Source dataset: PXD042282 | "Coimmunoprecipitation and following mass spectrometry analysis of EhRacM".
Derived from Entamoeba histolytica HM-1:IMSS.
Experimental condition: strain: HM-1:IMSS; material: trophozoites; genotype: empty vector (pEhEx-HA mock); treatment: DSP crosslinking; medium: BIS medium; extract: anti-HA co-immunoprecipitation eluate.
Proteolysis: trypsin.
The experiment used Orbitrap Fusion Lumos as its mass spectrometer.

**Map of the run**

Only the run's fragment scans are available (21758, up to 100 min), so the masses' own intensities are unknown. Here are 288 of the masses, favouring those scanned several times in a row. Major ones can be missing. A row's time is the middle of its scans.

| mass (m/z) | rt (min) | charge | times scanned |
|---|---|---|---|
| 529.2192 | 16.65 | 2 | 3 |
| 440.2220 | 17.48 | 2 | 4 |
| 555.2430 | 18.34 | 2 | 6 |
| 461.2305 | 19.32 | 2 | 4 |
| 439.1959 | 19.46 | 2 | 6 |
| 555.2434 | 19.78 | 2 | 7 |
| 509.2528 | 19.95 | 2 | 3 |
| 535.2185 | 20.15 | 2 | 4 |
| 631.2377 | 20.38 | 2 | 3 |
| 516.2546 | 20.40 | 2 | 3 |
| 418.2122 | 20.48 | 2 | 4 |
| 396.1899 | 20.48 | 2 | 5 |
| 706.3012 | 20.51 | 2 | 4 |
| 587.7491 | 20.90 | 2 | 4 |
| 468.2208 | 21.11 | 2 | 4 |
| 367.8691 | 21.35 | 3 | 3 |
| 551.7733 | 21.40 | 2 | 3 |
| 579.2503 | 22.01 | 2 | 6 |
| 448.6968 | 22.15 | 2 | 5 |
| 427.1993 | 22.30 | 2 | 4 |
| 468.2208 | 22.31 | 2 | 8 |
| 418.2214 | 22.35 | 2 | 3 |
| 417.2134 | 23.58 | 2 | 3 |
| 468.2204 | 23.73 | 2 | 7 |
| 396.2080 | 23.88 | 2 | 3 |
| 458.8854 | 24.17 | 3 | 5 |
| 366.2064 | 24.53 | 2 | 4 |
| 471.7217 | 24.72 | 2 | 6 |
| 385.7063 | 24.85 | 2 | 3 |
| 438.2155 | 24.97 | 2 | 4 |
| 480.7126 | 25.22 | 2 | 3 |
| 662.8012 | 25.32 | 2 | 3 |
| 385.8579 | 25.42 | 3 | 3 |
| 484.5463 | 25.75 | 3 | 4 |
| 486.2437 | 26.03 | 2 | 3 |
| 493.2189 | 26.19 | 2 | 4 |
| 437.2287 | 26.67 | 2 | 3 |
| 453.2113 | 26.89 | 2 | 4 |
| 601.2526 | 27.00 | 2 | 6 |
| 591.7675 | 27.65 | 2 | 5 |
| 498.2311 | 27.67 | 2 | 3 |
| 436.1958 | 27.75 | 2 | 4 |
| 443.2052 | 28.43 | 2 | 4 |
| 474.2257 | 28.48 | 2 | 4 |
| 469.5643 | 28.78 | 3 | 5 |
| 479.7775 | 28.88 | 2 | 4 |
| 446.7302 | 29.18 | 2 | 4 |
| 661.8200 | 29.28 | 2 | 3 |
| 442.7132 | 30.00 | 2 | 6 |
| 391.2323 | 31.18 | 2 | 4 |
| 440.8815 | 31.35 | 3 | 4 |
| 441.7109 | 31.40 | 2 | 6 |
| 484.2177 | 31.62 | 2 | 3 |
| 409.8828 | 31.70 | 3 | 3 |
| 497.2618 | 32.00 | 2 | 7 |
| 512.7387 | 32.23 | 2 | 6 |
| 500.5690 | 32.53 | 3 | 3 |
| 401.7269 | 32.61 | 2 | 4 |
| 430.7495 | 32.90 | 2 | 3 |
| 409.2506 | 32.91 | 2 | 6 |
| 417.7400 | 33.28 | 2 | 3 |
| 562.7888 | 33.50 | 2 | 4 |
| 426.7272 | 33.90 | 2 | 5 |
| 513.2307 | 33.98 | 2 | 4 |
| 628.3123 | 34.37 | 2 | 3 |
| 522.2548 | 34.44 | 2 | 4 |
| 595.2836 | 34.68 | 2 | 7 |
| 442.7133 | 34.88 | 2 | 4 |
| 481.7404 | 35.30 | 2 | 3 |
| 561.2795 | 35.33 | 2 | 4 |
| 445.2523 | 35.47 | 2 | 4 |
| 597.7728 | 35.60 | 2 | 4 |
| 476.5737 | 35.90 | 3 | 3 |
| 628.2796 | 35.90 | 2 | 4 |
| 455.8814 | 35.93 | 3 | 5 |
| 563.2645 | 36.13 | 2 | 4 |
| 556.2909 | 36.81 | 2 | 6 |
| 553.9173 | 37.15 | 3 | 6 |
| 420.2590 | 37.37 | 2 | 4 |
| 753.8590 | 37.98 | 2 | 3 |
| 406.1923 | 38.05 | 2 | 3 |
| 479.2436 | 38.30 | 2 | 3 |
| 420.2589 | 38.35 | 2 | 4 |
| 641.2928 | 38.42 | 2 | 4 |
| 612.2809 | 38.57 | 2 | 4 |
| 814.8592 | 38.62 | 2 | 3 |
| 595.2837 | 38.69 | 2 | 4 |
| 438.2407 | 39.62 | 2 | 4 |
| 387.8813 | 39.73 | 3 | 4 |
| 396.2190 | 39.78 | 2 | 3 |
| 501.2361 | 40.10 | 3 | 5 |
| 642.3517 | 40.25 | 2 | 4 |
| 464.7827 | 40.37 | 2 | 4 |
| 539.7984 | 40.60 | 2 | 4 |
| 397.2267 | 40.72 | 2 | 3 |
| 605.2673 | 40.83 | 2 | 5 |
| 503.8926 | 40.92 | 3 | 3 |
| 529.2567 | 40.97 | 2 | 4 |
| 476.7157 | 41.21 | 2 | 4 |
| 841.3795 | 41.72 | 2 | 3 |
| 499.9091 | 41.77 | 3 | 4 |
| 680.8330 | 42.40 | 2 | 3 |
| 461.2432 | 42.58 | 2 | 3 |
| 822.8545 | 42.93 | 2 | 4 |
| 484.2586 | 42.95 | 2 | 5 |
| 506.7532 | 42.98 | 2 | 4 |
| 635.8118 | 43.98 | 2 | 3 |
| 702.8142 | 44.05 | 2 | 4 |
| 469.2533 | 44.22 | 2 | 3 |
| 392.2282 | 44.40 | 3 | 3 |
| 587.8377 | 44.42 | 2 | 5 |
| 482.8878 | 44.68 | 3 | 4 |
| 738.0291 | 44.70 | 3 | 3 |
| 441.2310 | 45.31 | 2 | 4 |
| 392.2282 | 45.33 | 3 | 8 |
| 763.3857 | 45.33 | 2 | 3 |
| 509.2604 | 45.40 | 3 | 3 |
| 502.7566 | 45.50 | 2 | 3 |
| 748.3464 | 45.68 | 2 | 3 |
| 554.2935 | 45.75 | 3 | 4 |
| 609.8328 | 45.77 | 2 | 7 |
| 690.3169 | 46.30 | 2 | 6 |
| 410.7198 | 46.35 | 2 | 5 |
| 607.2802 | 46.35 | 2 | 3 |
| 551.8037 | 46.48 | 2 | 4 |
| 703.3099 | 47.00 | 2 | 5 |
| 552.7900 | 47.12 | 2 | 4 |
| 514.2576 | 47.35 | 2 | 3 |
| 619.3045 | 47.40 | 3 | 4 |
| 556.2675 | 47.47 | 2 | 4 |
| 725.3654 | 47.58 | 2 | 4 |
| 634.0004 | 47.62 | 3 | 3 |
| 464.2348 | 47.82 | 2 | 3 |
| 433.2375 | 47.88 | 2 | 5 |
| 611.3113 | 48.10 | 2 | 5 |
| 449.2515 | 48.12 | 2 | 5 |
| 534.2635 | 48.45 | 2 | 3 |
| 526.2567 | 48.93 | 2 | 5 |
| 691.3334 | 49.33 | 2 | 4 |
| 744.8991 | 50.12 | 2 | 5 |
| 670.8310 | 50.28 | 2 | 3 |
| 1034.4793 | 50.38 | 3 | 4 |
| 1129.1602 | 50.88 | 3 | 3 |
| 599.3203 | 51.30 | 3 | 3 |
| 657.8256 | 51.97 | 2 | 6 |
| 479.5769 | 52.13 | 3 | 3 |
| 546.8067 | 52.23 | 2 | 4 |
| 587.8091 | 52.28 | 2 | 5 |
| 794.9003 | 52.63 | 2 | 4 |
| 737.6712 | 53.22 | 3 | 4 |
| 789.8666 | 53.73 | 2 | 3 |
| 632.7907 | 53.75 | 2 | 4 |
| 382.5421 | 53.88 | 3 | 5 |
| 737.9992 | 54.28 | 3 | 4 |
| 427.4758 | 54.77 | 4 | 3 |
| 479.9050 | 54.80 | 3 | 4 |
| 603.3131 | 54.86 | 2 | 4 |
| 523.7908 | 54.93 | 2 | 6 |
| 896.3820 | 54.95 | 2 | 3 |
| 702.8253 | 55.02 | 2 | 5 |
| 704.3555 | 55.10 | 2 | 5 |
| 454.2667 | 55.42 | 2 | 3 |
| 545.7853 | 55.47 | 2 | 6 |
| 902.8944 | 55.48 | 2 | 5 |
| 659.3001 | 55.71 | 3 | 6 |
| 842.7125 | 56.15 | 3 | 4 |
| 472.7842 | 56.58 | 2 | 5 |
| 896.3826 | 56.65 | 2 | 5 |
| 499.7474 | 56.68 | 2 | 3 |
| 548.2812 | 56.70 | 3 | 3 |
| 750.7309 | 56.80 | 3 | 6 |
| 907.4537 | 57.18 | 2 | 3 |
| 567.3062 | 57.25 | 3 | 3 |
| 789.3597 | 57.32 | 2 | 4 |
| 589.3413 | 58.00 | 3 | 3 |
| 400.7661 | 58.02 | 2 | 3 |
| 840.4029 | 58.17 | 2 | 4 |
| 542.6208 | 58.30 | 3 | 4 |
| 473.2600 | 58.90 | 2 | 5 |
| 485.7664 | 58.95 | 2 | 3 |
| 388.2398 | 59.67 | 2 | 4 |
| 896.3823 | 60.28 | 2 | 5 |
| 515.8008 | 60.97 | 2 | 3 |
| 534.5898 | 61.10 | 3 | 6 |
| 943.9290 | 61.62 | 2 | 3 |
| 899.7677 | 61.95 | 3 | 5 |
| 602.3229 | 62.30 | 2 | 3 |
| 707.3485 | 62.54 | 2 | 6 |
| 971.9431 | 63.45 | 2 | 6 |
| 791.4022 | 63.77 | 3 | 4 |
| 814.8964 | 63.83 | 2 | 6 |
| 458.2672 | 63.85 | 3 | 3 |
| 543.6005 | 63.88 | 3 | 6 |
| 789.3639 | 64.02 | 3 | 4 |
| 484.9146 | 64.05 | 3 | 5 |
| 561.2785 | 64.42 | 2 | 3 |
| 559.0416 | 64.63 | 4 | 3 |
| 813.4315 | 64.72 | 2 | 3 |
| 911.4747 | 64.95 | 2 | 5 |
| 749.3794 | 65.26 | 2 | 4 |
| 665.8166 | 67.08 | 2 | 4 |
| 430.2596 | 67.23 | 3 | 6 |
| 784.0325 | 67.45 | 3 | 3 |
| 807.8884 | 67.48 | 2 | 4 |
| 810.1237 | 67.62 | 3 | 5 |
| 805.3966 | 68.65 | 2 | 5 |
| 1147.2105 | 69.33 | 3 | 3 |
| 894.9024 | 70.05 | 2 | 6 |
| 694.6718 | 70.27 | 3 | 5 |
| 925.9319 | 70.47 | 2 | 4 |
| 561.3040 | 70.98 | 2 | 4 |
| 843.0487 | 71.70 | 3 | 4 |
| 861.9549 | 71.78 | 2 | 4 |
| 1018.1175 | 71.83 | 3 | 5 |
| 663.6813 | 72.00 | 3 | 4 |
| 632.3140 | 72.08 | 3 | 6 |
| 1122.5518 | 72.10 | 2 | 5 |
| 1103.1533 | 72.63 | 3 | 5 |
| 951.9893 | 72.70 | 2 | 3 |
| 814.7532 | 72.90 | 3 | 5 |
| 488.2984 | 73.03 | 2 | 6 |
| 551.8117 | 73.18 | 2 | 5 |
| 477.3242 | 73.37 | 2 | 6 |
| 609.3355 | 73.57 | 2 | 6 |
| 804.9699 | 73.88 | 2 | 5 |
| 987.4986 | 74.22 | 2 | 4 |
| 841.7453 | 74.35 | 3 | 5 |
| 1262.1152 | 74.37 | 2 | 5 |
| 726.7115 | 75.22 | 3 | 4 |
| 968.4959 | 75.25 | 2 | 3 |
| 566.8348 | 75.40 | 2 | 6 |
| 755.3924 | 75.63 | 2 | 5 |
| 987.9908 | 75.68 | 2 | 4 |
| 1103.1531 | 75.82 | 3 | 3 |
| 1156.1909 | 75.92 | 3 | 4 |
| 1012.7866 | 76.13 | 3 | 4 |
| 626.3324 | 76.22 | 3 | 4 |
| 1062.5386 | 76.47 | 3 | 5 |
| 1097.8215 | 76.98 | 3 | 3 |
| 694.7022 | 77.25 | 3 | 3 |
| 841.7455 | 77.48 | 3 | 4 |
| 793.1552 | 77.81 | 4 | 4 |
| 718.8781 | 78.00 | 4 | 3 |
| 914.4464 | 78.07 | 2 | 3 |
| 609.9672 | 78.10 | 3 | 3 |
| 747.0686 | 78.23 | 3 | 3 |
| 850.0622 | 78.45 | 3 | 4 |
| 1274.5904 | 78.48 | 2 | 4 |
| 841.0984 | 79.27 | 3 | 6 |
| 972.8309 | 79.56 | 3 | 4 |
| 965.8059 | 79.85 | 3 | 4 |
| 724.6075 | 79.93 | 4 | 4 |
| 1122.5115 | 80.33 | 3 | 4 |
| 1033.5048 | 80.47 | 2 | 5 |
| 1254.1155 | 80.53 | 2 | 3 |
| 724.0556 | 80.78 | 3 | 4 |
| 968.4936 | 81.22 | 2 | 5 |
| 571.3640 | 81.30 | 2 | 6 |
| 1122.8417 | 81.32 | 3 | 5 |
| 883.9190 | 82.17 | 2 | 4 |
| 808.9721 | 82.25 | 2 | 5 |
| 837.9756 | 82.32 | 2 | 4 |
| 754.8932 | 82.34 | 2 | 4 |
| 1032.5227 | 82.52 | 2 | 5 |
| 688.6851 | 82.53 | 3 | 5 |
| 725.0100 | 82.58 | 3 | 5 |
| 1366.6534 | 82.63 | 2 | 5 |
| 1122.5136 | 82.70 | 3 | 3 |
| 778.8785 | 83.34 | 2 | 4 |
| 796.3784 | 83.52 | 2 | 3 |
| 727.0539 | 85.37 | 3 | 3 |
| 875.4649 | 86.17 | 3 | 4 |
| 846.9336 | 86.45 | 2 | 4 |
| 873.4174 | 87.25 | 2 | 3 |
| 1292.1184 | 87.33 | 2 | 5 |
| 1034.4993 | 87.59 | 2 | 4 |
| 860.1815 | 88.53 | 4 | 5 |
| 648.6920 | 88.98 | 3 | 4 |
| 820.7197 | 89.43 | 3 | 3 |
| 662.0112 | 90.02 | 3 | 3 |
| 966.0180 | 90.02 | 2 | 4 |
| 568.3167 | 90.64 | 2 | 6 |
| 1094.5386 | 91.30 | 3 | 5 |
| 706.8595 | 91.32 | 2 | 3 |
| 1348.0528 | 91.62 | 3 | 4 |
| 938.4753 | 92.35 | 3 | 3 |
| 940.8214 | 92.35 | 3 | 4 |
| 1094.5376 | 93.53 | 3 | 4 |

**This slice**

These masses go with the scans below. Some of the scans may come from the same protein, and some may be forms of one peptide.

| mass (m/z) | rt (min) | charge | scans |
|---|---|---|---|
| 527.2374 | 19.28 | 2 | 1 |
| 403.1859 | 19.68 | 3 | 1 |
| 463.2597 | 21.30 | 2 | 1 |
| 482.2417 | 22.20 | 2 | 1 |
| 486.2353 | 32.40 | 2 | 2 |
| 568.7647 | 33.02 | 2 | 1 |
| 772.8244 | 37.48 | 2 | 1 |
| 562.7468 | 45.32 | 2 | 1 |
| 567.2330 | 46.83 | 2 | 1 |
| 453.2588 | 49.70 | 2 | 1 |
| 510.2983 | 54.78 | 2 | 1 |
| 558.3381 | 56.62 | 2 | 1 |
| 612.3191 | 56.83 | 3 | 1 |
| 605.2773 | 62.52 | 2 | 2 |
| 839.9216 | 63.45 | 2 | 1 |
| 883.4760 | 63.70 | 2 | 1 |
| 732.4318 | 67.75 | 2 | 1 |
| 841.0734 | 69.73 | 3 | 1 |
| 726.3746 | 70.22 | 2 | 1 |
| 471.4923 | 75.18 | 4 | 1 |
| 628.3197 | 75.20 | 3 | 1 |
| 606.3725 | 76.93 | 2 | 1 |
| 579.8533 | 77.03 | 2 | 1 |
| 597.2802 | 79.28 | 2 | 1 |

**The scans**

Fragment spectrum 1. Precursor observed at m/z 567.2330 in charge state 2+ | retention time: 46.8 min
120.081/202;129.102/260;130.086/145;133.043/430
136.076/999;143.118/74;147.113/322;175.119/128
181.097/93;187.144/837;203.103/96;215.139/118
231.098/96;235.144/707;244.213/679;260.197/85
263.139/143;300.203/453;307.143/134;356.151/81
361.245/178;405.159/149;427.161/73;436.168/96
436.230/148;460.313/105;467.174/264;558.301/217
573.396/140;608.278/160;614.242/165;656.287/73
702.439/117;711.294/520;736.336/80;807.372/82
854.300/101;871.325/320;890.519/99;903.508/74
Proposed peptides:
1. YVC[Carbamidomethyl]PFC[Carbamidomethyl]C[Carbamidomethyl]K	secure, 99%
Source protein: 60S ribosomal protein L37a, putative (EHI_008650, A0A175JXH6)
What each peak is: imm(F) = 120.081, y1-18 = 129.102, y1-17 = 130.086, imm(C(cam)) = 133.043, imm(Y) = 136.076, y1 = 147.113, a2 = 235.144, b2 = 263.139, y2 = 307.143, y5^2 = 356.151, b3-18 = 405.159, y6^2 = 436.168, y3 = 467.174, y4 = 614.242, y5 = 711.294, y6-17 = 854.300, y6 = 871.325
Probable second peptide in the scan: QDSTELVTIK/2 at m/z 567.31, with y2 = 260.197, y3 = 361.245, y4 = 460.313, y5 = 573.396, y6 = 702.439, y8 = 890.519

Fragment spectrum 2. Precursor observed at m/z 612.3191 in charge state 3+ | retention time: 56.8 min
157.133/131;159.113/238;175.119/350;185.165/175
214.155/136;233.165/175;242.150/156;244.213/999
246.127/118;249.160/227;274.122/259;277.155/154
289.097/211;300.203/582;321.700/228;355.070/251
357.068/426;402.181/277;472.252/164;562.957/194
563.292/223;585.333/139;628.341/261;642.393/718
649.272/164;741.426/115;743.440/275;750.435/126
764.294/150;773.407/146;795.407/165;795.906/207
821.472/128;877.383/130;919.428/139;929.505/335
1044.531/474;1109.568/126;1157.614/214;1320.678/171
Proposed peptides:
1. LC[Carbamidomethyl]QLYLN[Deamidated]GETPEIKR	secure, 99%
Source protein: Aminopeptidase (EHI_008380, C4M0L4)
What each peak is: y1 = 175.119, a2 = 246.127, b2 = 274.122, y5^2 = 321.700, b3 = 402.181, y5 = 642.393, y6 = 743.440, b6-18 = 773.407, y8 = 929.505, y9 = 1044.531, y10 = 1157.614, y11 = 1320.678

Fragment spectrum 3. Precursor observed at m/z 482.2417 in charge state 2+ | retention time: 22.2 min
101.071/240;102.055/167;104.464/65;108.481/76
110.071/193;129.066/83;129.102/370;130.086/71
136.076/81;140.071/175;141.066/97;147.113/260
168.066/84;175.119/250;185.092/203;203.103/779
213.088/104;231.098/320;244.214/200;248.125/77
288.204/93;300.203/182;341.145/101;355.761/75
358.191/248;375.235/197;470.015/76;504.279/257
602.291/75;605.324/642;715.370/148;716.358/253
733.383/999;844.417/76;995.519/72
Proposed peptides:
1. TEQTESLR	secure, 99%
Source protein: Chaperone DnaJ C-terminal domain-containing protein (EHI_121060, C4M7R0)
What each peak is: imm(Q) = 101.071, imm(E) = 102.055, y1 = 175.119, a2 = 203.103, b2-18 = 213.088, b2 = 231.098, y2 = 288.204, b3-18 = 341.145, y6-18^2 = 358.191, y3 = 375.235, y4 = 504.279, y5 = 605.324, y6-18 = 715.370, y6-17 = 716.358, y6 = 733.383, y7-18 = 844.417

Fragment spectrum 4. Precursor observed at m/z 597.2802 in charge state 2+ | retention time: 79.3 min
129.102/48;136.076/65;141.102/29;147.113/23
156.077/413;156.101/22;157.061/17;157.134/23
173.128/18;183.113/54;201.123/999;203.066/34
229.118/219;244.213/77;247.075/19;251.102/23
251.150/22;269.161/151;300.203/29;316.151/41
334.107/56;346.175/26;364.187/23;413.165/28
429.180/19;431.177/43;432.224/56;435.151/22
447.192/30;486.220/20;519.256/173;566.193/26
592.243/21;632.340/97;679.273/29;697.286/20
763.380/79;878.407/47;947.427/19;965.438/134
Proposed peptides:
1. DLSDMISYLH	secure, 99%
Source protein: Aminopeptidase (EHI_008380, C4M0L4)
What each peak is: imm(Y) = 136.076, y1 = 156.077, a2 = 201.123, SD internal = 203.066, b2 = 229.118, DM internal = 247.075, SY internal = 251.102, y2-18 = 251.150, y2 = 269.161, b3 = 316.151, SDM internal = 334.107, ISY-18 internal = 346.175, ISY internal = 364.187, b4-18 = 413.165, b4 = 431.177, y3 = 432.224, LSDM internal = 447.192, y4 = 519.256, y5 = 632.340, y6 = 763.380, y7 = 878.407, y8-18 = 947.427, y8 = 965.438

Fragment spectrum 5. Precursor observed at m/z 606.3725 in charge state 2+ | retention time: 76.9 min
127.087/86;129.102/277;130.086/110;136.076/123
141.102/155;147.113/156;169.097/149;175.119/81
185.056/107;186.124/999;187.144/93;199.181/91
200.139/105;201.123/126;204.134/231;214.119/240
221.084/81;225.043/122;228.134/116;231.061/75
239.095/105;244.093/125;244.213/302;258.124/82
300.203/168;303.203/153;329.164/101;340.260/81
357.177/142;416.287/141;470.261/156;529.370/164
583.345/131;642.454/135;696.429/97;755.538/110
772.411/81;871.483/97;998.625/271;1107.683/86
Proposed peptides:
1. NVDQLILLVGK	secure, 99%
Source protein: Uncharacterized protein (EHI_130720, C4LXF0)
What each peak is: y1-18 = 129.102, y1-17 = 130.086, y1 = 147.113, a2 = 186.124, y2 = 204.134, b2 = 214.119, DQ internal = 244.093, y3 = 303.203, LIL internal = 340.260, DQL internal = 357.177, y4 = 416.287, DQLI internal = 470.261, y5 = 529.370, y6 = 642.454, y7 = 755.538, y9 = 998.625

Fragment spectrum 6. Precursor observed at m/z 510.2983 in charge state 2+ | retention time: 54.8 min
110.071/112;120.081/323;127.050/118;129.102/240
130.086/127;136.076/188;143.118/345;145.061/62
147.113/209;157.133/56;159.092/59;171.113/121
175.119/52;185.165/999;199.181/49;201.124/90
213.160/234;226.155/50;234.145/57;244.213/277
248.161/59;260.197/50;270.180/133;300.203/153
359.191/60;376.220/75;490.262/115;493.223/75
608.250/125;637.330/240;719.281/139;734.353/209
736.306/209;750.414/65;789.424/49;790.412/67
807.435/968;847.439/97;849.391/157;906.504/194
Proposed peptides:
1. IVGLFNQTK	secure, 99%
Source protein: Chaperone DnaJ C-terminal domain-containing protein (EHI_121060, C4M7R0)
What each peak is: imm(F) = 120.081, y1-18 = 129.102, y1-17 = 130.086, GL-28 internal = 143.118, y1 = 147.113, GL internal = 171.113, a2 = 185.165, b2 = 213.160, y2 = 248.161, b3 = 270.180, y3-17 = 359.191, y3 = 376.220, y4 = 490.262, y5 = 637.330, y6 = 750.414, y7-18 = 789.424, y7-17 = 790.412, y7 = 807.435, y8 = 906.504

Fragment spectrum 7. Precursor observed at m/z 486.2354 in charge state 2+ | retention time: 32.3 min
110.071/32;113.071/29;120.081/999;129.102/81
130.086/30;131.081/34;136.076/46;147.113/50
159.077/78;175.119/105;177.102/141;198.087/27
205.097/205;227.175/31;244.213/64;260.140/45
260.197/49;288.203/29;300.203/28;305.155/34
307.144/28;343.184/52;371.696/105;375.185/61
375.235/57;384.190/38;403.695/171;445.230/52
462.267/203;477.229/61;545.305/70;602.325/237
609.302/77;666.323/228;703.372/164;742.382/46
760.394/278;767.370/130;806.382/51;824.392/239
Proposed peptides:
1. FGTGM[Oxidation]SSIR	secure, 99%
Source protein: Aminopeptidase (EHI_008380, C4M0L4)
What each peak is: imm(F) = 120.081, GT-28 internal = 131.081, GT internal = 159.077, y1 = 175.119, a2 = 177.102, b2 = 205.097, y2 = 288.203, y5^2 = 305.155, y7-18^2 = 375.185, y3 = 375.235, y7^2 = 384.190, y8-18^2 = 403.695, y4 = 462.267, precursor-18^2 = 477.229, y5-64 = 545.305, y6-64 = 602.325, y5 = 609.302, y6 = 666.323, y7-64 = 703.372, y8-64 = 760.394, y7 = 767.370, y8-18 = 806.382, y8 = 824.392

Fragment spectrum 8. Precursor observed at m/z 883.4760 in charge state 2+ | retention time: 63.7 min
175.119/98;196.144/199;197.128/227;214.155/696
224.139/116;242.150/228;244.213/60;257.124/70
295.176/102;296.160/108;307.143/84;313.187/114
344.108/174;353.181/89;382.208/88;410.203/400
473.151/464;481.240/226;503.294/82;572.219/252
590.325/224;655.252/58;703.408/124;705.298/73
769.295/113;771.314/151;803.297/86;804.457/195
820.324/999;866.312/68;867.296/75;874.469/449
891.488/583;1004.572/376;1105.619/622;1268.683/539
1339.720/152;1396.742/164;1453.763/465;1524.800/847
Proposed peptides:
1. QIAGGAYTLSTISGATVR	secure, 99%
Source protein: 60S ribosomal protein L37a, putative (EHI_008650, A0A175JXH6)
What each peak is: y1 = 175.119, a2 = 214.155, b2-18 = 224.139, b2 = 242.150, AGGA internal = 257.124, b3-18 = 295.176, b3-17 = 296.160, b3 = 313.187, b4-17 = 353.181, b5-17 = 410.203, b6-17 = 481.240, y5 = 503.294, y6 = 590.325, y7 = 703.408, y8 = 804.457, precursor-18^2 = 874.469, y9 = 891.488, y10 = 1004.572, y11 = 1105.619, y12 = 1268.683, y13 = 1339.720, y14 = 1396.742, y15 = 1453.763, y16 = 1524.800

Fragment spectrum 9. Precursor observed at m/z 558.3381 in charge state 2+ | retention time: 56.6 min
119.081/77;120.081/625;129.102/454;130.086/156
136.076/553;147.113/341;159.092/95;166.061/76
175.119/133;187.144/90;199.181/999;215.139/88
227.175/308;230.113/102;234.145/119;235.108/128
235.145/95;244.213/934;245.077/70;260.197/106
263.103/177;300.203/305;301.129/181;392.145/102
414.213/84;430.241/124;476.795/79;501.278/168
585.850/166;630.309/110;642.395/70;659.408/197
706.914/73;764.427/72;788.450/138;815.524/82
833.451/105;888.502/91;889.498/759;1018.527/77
Proposed peptides:
1. IITEATNILK	secure, 99%
Source protein: Serine/threonine-protein phosphatase (EHI_017600, C4M3G5)
What each peak is: y1-18 = 129.102, y1-17 = 130.086, y1 = 147.113, a2 = 199.181, b2 = 227.175, y2 = 260.197, y6 = 659.408, y7 = 788.450, y8 = 889.498

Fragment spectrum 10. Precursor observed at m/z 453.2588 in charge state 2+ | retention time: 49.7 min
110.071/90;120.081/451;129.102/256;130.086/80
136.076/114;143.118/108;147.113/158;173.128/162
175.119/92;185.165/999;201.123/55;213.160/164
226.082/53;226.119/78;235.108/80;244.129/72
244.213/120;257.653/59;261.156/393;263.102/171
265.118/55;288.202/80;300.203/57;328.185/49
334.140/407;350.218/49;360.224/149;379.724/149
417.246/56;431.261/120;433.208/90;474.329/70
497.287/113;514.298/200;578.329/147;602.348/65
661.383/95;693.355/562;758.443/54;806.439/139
Proposed peptides:
1. VIDFAVNK	secure, 99%
Source protein: Aminopeptidase (EHI_008380, C4M0L4)
What each peak is: imm(F) = 120.081, y1-18 = 129.102, y1-17 = 130.086, y1 = 147.113, a2 = 185.165, b2 = 213.160, DF-28 internal = 235.108, y2-17 = 244.129, y2 = 261.156, DF internal = 263.102, b3 = 328.185, DFA internal = 334.140, y3 = 360.224, y4 = 431.261, DFAV internal = 433.208, y5 = 578.329, y6 = 693.355, y7 = 806.439

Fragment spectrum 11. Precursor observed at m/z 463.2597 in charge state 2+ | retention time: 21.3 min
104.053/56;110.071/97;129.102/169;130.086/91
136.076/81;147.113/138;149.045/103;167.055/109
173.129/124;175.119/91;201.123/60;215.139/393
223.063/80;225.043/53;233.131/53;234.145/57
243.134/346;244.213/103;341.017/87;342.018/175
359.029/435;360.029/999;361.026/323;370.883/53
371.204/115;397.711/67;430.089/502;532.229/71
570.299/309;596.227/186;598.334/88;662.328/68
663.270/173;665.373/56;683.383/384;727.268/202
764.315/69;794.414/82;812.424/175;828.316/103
Proposed peptides:
1. IEIAQHSK	secure, 99%
Source protein: 60S ribosomal protein L37a, putative (EHI_008650, A0A175JXH6)
What each peak is: imm(H) = 110.071, y1-18 = 129.102, y1-17 = 130.086, y1 = 147.113, a2 = 215.139, y2 = 234.145, b2 = 243.134, y3 = 371.204, y7-18^2 = 397.711, y5 = 570.299, y6-18 = 665.373, y6 = 683.383, y7-18 = 794.414, y7 = 812.424

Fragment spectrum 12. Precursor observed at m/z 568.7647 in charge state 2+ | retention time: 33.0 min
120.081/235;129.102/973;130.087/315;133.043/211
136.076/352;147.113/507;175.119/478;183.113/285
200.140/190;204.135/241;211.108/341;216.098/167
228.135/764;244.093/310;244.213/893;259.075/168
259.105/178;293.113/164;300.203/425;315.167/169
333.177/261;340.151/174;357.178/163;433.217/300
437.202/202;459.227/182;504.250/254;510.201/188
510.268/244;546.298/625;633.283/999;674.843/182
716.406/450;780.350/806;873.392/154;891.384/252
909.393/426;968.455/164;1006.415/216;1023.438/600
Proposed peptides:
1. INEFGNEEGK	secure, 99%
Source protein: Replication factor A, putative (EHI_067930, C4LTY9)
What each peak is: imm(F) = 120.081, y1-18 = 129.102, y1-17 = 130.087, y1 = 147.113, a2 = 200.140, y2 = 204.135, b2-17 = 211.108, NE-28 internal = 216.098, b2 = 228.135, NE internal = 244.093, y3-18 = 315.167, y3 = 333.177, b3-17 = 340.151, b3 = 357.178, b4 = 504.250, y6 = 633.283, y7 = 780.350, y8-18 = 891.384, y8 = 909.393, y9-17 = 1006.415, y9 = 1023.438

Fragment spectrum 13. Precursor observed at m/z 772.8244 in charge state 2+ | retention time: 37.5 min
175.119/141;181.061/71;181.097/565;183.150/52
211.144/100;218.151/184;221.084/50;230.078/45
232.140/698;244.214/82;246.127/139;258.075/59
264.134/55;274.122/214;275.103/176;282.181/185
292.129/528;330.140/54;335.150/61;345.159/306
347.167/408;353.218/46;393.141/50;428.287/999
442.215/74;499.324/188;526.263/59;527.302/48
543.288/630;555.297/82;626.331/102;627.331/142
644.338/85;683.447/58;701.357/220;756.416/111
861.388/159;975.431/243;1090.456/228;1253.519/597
Proposed peptides:
1. YQYDNC[Carbamidomethyl]GTPVN[Deamidated]GR	secure, 99%
Source protein: Chaperone DnaJ C-terminal domain-containing protein (EHI_121060, C4M7R0)
What each peak is: y1 = 175.119, DN internal = 230.078, y2 = 232.140, a2 = 264.134, b2-17 = 275.103, b2 = 292.129, y3-17 = 330.140, y3 = 347.167, YDN internal = 393.141, y5-17 = 526.263, y5 = 543.288, y6-18 = 626.331, y6 = 644.338, y7 = 701.357, y8 = 861.388, y9 = 975.431, y10 = 1090.456, y11 = 1253.519

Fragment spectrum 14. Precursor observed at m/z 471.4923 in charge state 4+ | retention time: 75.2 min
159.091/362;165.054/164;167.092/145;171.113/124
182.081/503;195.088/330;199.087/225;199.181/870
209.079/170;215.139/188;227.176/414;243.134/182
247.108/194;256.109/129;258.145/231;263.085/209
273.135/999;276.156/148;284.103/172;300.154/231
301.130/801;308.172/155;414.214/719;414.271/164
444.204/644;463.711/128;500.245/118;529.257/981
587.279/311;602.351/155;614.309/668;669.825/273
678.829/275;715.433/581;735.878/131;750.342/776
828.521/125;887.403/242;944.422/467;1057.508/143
Proposed peptides:
1. NWILEGLLGHYSSHEK	secure, 99%
Source protein: Aminopeptidase (EHI_008380, C4M0L4)
What each peak is: imm(W) = 159.091, GH-28 internal = 167.092, GL internal = 171.113, GH internal = 195.088, IL-28 internal = 199.181, LE-28 internal = 215.139, IL internal = 227.176, LE internal = 243.134, y2-18 = 258.145, a2 = 273.135, y2 = 276.156, b2-17 = 284.103, LEG internal = 300.154, b2 = 301.130, LGH internal = 308.172, b3 = 414.214, y7^2 = 444.204, y8-18^2 = 463.711, y4 = 500.245, y9^2 = 529.257, y5 = 587.279, y11^2 = 614.309, y12-18^2 = 669.825, y12^2 = 678.829, b13^2 = 735.878, y6 = 750.342, y7 = 887.403, y8 = 944.422, y9 = 1057.508

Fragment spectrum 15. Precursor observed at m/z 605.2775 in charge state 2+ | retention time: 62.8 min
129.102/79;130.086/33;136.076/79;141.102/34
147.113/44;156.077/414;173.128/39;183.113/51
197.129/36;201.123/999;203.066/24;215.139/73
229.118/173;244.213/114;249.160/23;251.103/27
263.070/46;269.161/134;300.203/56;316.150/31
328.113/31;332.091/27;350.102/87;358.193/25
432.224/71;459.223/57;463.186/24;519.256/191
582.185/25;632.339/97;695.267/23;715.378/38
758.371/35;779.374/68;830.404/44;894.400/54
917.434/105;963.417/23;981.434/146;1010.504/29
Compared with scan 4, the neutral mass is about 15.99 Da heavier. Shared peaks include scan 4's b2, b3, y1, y2, y3, y4 and y5. Shifted by that mass: that scan's y6 to 779.374, y7 to 894.400, y8 to 981.434.
Proposed peptides:
1. DLSDM[Oxidation]ISYLH	secure, 99%
Source protein: Aminopeptidase (EHI_008380, C4M0L4)
What each peak is: imm(Y) = 136.076, y1 = 156.077, a2 = 201.123, SD internal = 203.066, b2 = 229.118, SY internal = 251.103, DM[Oxidation] internal = 263.070, y2 = 269.161, b3 = 316.150, SDM[Oxidation]-18 internal = 332.091, SDM[Oxidation] internal = 350.102, y3 = 432.224, LSDM[Oxidation] internal = 463.186, y4 = 519.256, y5 = 632.339, y6-64 = 715.378, y6 = 779.374, y7-64 = 830.404, y7 = 894.400, y8-64 = 917.434, y8-18 = 963.417, y8 = 981.434

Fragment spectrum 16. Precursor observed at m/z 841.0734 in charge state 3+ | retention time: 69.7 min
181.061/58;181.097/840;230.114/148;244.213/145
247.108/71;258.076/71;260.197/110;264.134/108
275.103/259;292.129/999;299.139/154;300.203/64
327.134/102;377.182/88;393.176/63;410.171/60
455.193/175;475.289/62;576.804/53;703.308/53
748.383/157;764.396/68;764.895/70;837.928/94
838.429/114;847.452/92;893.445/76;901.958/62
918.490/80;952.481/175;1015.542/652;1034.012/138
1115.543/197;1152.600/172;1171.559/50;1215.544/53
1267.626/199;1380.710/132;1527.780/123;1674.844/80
Proposed peptides:
1. YQYYTQFFIDHPAVGSENTIK	secure, 99%
Source protein: Aminopeptidase (EHI_008380, C4M0L4)
What each peak is: TQ internal = 230.114, y2 = 260.197, a2 = 264.134, b2-17 = 275.103, b2 = 292.129, YY-28 internal = 299.139, YY internal = 327.134, TQF internal = 377.182, YTQ internal = 393.176, b3 = 455.193, y4 = 475.289, y11^2 = 576.804, y7 = 748.383, y14^2 = 764.396, y14^2 isotope = 764.895, y15^2 = 837.928, y15^2 isotope = 838.429, y8 = 847.452, y16-17^2 = 893.445, y16^2 = 901.958, y9 = 918.490, y17^2 = 952.481, y10 = 1015.542, y18^2 = 1034.012, y19^2 = 1115.543, y11 = 1152.600, y12 = 1267.626, y13 = 1380.710, y14 = 1527.780, y15 = 1674.844

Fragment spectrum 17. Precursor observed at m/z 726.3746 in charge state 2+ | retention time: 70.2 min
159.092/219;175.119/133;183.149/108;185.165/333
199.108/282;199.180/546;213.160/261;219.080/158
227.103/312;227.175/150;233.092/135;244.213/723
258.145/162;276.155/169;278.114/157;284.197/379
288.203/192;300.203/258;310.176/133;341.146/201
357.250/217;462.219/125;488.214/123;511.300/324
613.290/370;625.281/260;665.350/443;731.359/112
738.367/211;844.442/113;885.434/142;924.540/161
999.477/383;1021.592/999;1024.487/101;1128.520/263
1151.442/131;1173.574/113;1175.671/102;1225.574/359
Proposed peptides:
1. LLPENFLYADEK	secure, 99%
Source protein: Serine/threonine-protein phosphatase (EHI_017600, C4M3G5)
What each peak is: a2 = 199.180, b2 = 227.175, y2-18 = 258.145, y2 = 276.155, PEN internal = 341.146, y4 = 462.219, PENF internal = 488.214, y10^2 = 613.290, y5 = 625.281, y6 = 738.367, y7 = 885.434, y8 = 999.477, y9 = 1128.520, y10 = 1225.574

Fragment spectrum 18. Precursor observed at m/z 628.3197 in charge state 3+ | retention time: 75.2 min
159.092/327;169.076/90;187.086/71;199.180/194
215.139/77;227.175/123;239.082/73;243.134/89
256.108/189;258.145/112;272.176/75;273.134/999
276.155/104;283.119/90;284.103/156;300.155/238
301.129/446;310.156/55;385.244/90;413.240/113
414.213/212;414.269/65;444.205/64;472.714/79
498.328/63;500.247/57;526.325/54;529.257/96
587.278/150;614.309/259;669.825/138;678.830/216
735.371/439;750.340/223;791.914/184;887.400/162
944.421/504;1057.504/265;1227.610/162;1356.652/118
The same neutral mass as scan 14, in a different charge state and at about the same time. Recurring here: scan 14's y6, y7, y7^2, y8, y9, y9^2, y11^2 and y12^2.
Proposed peptides:
1. NWILEGLLGHYSSHEK	secure, 99%
Source protein: Aminopeptidase (EHI_008380, C4M0L4)
What each peak is: imm(W) = 159.092, IL-28 internal = 199.180, LE-28 internal = 215.139, IL internal = 227.175, LE internal = 243.134, y2-18 = 258.145, a2 = 273.134, y2 = 276.155, b2-18 = 283.119, b2-17 = 284.103, LEG internal = 300.155, b2 = 301.129, ILEG internal = 413.240, b3 = 414.213, y7^2 = 444.205, y8^2 = 472.714, y4 = 500.247, y9^2 = 529.257, y5 = 587.278, y11^2 = 614.309, y12-18^2 = 669.825, y12^2 = 678.830, y13^2 = 735.371, y6 = 750.340, y14^2 = 791.914, y7 = 887.400, y8 = 944.421, y9 = 1057.504, y11 = 1227.610, y12 = 1356.652

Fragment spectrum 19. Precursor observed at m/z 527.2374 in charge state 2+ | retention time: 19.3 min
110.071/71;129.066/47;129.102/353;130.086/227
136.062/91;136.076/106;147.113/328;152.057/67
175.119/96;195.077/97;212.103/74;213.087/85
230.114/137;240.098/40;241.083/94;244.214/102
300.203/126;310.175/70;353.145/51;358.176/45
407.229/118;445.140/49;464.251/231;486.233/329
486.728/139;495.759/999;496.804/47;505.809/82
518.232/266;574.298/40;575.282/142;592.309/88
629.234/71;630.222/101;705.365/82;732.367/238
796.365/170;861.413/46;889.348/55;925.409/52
Proposed peptides:
1. QEGM[Oxidation]QGPYK	secure, 99%
Source protein: Chaperone DnaJ C-terminal domain-containing protein (EHI_121060, C4M7R0)
What each peak is: y1-18 = 129.102, y1-17 = 130.086, imm(Y) = 136.076, y1 = 147.113, a2 = 230.114, b2-18 = 240.098, b2-17 = 241.083, y2 = 310.175, y3 = 407.229, b4-17 = 445.140, y4 = 464.251, precursor-18^2 = 518.232, y5-17 = 575.282, y5 = 592.309, b6-18 = 629.234, b6-17 = 630.222, y7-64 = 732.367, y7 = 796.365, y8-64 = 861.413, b8-18 = 889.348, y8 = 925.409

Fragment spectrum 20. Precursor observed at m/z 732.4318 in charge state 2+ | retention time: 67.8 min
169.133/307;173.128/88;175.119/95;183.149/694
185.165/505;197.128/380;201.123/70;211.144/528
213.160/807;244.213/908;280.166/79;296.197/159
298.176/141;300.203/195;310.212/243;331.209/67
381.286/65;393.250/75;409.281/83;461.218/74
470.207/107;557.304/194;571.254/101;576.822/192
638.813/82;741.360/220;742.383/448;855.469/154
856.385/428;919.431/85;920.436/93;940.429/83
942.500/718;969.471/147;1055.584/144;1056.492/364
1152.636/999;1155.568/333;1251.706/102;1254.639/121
Proposed peptides:
1. IVVPISIGQPEGVR	secure, 99%
Source protein: Chaperone DnaJ C-terminal domain-containing protein (EHI_121060, C4M7R0)
What each peak is: VP-28 internal = 169.133, IS-28 internal = 173.128, y1 = 175.119, PI-28 internal = 183.149, a2 = 185.165, VP internal = 197.128, IS internal = 201.123, PI internal = 211.144, b2 = 213.160, PIS-18 internal = 280.166, VVP internal = 296.197, PIS internal = 298.176, VPI internal = 310.212, y3 = 331.209, a4 = 381.286, b4 = 409.281, y5 = 557.304, y11^2 = 576.822, y7 = 742.383, y8 = 855.469, y9 = 942.500, y10 = 1055.584, y11 = 1152.636, y12 = 1251.706

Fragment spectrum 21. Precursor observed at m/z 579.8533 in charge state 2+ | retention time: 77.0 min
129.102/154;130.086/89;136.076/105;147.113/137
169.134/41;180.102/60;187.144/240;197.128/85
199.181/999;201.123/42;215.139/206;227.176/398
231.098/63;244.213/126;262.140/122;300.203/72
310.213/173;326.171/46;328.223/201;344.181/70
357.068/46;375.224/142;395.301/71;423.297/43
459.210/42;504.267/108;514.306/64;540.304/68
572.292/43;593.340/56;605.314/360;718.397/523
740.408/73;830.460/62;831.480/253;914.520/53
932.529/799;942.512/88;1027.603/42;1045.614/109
Proposed peptides:
1. LLTLLTELDK	secure, 99%
Source protein: Chaperone DnaJ C-terminal domain-containing protein (EHI_121060, C4M7R0)
What each peak is: y1-18 = 129.102, y1-17 = 130.086, y1 = 147.113, LT-28 internal = 187.144, LT-18 internal = 197.128, a2 = 199.181, LT internal = 215.139, b2 = 227.176, TE internal = 231.098, y2 = 262.140, b3-18 = 310.213, LTE-18 internal = 326.171, b3 = 328.223, LTE internal = 344.181, y3 = 375.224, b4-18 = 423.297, TELD internal = 459.210, y4 = 504.267, y9-18^2 = 514.306, y5 = 605.314, y6 = 718.397, y7 = 831.480, y8-18 = 914.520, y8 = 932.529, y9-18 = 1027.603, y9 = 1045.614

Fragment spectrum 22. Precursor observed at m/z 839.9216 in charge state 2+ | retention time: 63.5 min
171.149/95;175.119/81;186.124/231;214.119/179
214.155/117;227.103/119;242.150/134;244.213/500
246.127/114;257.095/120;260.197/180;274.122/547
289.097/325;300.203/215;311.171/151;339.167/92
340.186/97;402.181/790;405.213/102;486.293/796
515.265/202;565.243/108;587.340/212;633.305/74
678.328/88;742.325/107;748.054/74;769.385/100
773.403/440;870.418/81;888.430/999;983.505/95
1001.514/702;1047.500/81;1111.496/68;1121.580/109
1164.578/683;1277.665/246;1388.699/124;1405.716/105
Against scan 2, this peptide measures about 156.11 Da lighter. Shared peaks include that scan's b2 and b3. Shifted by that mass: that scan's y5 to 486.293 (y4 here), y6 to 587.340 (y5 here), y8 to 773.403 (y7 here), y9 to 888.430 (y8 here), y10 to 1001.514 (y9 here).
Proposed peptides:
1. LC[Carbamidomethyl]QLYLN[Deamidated]GETPEIK	secure, 99%
Source protein: Aminopeptidase (EHI_008380, C4M0L4)
What each peak is: QL-28 internal = 214.155, PE internal = 227.103, QL internal = 242.150, a2 = 246.127, y2 = 260.197, b2 = 274.122, C[Carbamidomethyl]Q internal = 289.097, PEI internal = 340.186, b3 = 402.181, QLY internal = 405.213, y4 = 486.293, b4 = 515.265, C[Carbamidomethyl]QLY internal = 565.243, y5 = 587.340, b5 = 678.328, y7 = 773.403, y8-18 = 870.418, y8 = 888.430, y9-18 = 983.505, y9 = 1001.514, y10 = 1164.578, y11 = 1277.665, y12-17 = 1388.699, y12 = 1405.716

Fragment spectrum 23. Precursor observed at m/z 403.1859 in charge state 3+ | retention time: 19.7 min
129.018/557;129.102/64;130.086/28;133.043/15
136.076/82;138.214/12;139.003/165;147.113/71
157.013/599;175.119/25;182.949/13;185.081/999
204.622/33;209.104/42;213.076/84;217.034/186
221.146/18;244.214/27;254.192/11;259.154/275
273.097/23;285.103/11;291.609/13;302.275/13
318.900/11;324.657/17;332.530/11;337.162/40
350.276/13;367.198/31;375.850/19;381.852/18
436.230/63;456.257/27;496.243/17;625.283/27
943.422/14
Proposed peptides:
1. AHQVM[Oxidation]EEGYK	probable, 90%
Source protein: Serine/threonine-protein phosphatase (EHI_017600, C4M3G5)
What each peak is: y1-18 = 129.102, y1-17 = 130.086, imm(Y) = 136.076, y1 = 147.113, b2 = 209.104, b3 = 337.162, y3 = 367.198, precursor-64^3 = 381.852, b4 = 436.230, y4 = 496.243, y5 = 625.283

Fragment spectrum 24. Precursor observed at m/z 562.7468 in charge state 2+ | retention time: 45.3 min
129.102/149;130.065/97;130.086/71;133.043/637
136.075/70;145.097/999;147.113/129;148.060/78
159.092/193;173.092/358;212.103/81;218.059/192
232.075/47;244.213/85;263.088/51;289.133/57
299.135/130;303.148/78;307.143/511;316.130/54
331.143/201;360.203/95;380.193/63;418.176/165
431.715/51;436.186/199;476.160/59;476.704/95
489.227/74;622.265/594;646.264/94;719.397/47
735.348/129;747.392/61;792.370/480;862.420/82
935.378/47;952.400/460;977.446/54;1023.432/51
Proposed peptides:
1. TAC[Carbamidomethyl]GIWEC[Carbamidomethyl]K	secure, 99%
Source protein: 60S ribosomal protein L37a, putative (EHI_008650, A0A175JXH6)
What each peak is: y1-18 = 129.102, y1-17 = 130.086, imm(C(cam)) = 133.043, a2 = 145.097, y1 = 147.113, imm(W) = 159.092, b2 = 173.092, C[Carbamidomethyl]G internal = 218.059, AC[Carbamidomethyl] internal = 232.075, y2-18 = 289.133, y2 = 307.143, WE internal = 316.130, C[Carbamidomethyl]GI internal = 331.143, y3-18 = 418.176, y3 = 436.186, WEC[Carbamidomethyl] internal = 476.160, y7^2 = 476.704, y4 = 622.265, y5 = 735.348, y6 = 792.370, y7-17 = 935.378, y7 = 952.400, y8 = 1023.432

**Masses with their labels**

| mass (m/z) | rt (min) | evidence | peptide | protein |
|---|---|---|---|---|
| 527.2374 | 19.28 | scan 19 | QEGM[Oxidation]QGPYK | Chaperone DnaJ C-terminal domain-containing protein (C4M7R0) |
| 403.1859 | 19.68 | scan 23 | AHQVM[Oxidation]EEGYK | Serine/threonine-protein phosphatase (C4M3G5) |
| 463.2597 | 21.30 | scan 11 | IEIAQHSK | 60S ribosomal protein L37a, putative (A0A175JXH6) |
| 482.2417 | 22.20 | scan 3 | TEQTESLR | Chaperone DnaJ C-terminal domain-containing protein (C4M7R0) |
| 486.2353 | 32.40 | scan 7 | FGTGM[Oxidation]SSIR | Aminopeptidase (C4M0L4) |
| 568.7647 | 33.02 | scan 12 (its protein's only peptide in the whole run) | INEFGNEEGK | Replication factor A, putative (C4LTY9) (rests on one peptide) |
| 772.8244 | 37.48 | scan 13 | YQYDNC[Carbamidomethyl]GTPVN[Deamidated]GR | Chaperone DnaJ C-terminal domain-containing protein (C4M7R0) |
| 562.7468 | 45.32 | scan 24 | TAC[Carbamidomethyl]GIWEC[Carbamidomethyl]K | 60S ribosomal protein L37a, putative (A0A175JXH6) |
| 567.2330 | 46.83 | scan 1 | YVC[Carbamidomethyl]PFC[Carbamidomethyl]C[Carbamidomethyl]K | 60S ribosomal protein L37a, putative (A0A175JXH6) |
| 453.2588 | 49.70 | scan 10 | VIDFAVNK | Aminopeptidase (C4M0L4) |
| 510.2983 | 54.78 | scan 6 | IVGLFNQTK | Chaperone DnaJ C-terminal domain-containing protein (C4M7R0) |
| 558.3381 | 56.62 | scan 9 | IITEATNILK | Serine/threonine-protein phosphatase (C4M3G5) |
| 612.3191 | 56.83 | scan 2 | LC[Carbamidomethyl]QLYLN[Deamidated]GETPEIKR | Aminopeptidase (C4M0L4) |
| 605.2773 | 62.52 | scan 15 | DLSDM[Oxidation]ISYLH | Aminopeptidase (C4M0L4) |
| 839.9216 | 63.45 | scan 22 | LC[Carbamidomethyl]QLYLN[Deamidated]GETPEIK | Aminopeptidase (C4M0L4) |
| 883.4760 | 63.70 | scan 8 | QIAGGAYTLSTISGATVR | 60S ribosomal protein L37a, putative (A0A175JXH6) |
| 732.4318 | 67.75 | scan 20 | IVVPISIGQPEGVR | Chaperone DnaJ C-terminal domain-containing protein (C4M7R0) |
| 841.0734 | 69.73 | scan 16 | YQYYTQFFIDHPAVGSENTIK | Aminopeptidase (C4M0L4) |
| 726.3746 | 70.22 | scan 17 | LLPENFLYADEK | Serine/threonine-protein phosphatase (C4M3G5) |
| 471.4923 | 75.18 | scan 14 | NWILEGLLGHYSSHEK | Aminopeptidase (C4M0L4) |
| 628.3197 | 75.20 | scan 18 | NWILEGLLGHYSSHEK | Aminopeptidase (C4M0L4) |
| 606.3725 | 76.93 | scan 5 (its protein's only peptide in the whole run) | NVDQLILLVGK | Uncharacterized protein (C4LXF0) (rests on one peptide) |
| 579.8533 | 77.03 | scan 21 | LLTLLTELDK | Chaperone DnaJ C-terminal domain-containing protein (C4M7R0) |
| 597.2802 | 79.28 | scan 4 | DLSDMISYLH | Aminopeptidase (C4M0L4) |

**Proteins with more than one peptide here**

- Scans 1, 8, 11 and 24: 4 peptides of 60S ribosomal protein L37a, putative (EHI_008650, A0A175JXH6). These scans cover residues 29-44, 50-58 and 63-80 of its 93 residues.
- Scans 2, 4, 7, 10, 14, 15, 16, 18 and 22: 7 peptides of Aminopeptidase (EHI_008380, C4M0L4). These scans cover residues 682-696, 714-721, 757-802 and 818-827 of its 827 residues.
- Scans 3, 6, 13, 19, 20 and 21: 6 peptides of Chaperone DnaJ C-terminal domain-containing protein (EHI_121060, C4M7R0). These scans cover residues 20-28, 157-166, 581-607, 617-624 and 665-673 of its 695 residues.
- Scans 9, 17 and 23: 3 peptides of Serine/threonine-protein phosphatase (EHI_017600, C4M3G5). These scans cover residues 64-75, 100-109 and 331-340 of its 532 residues.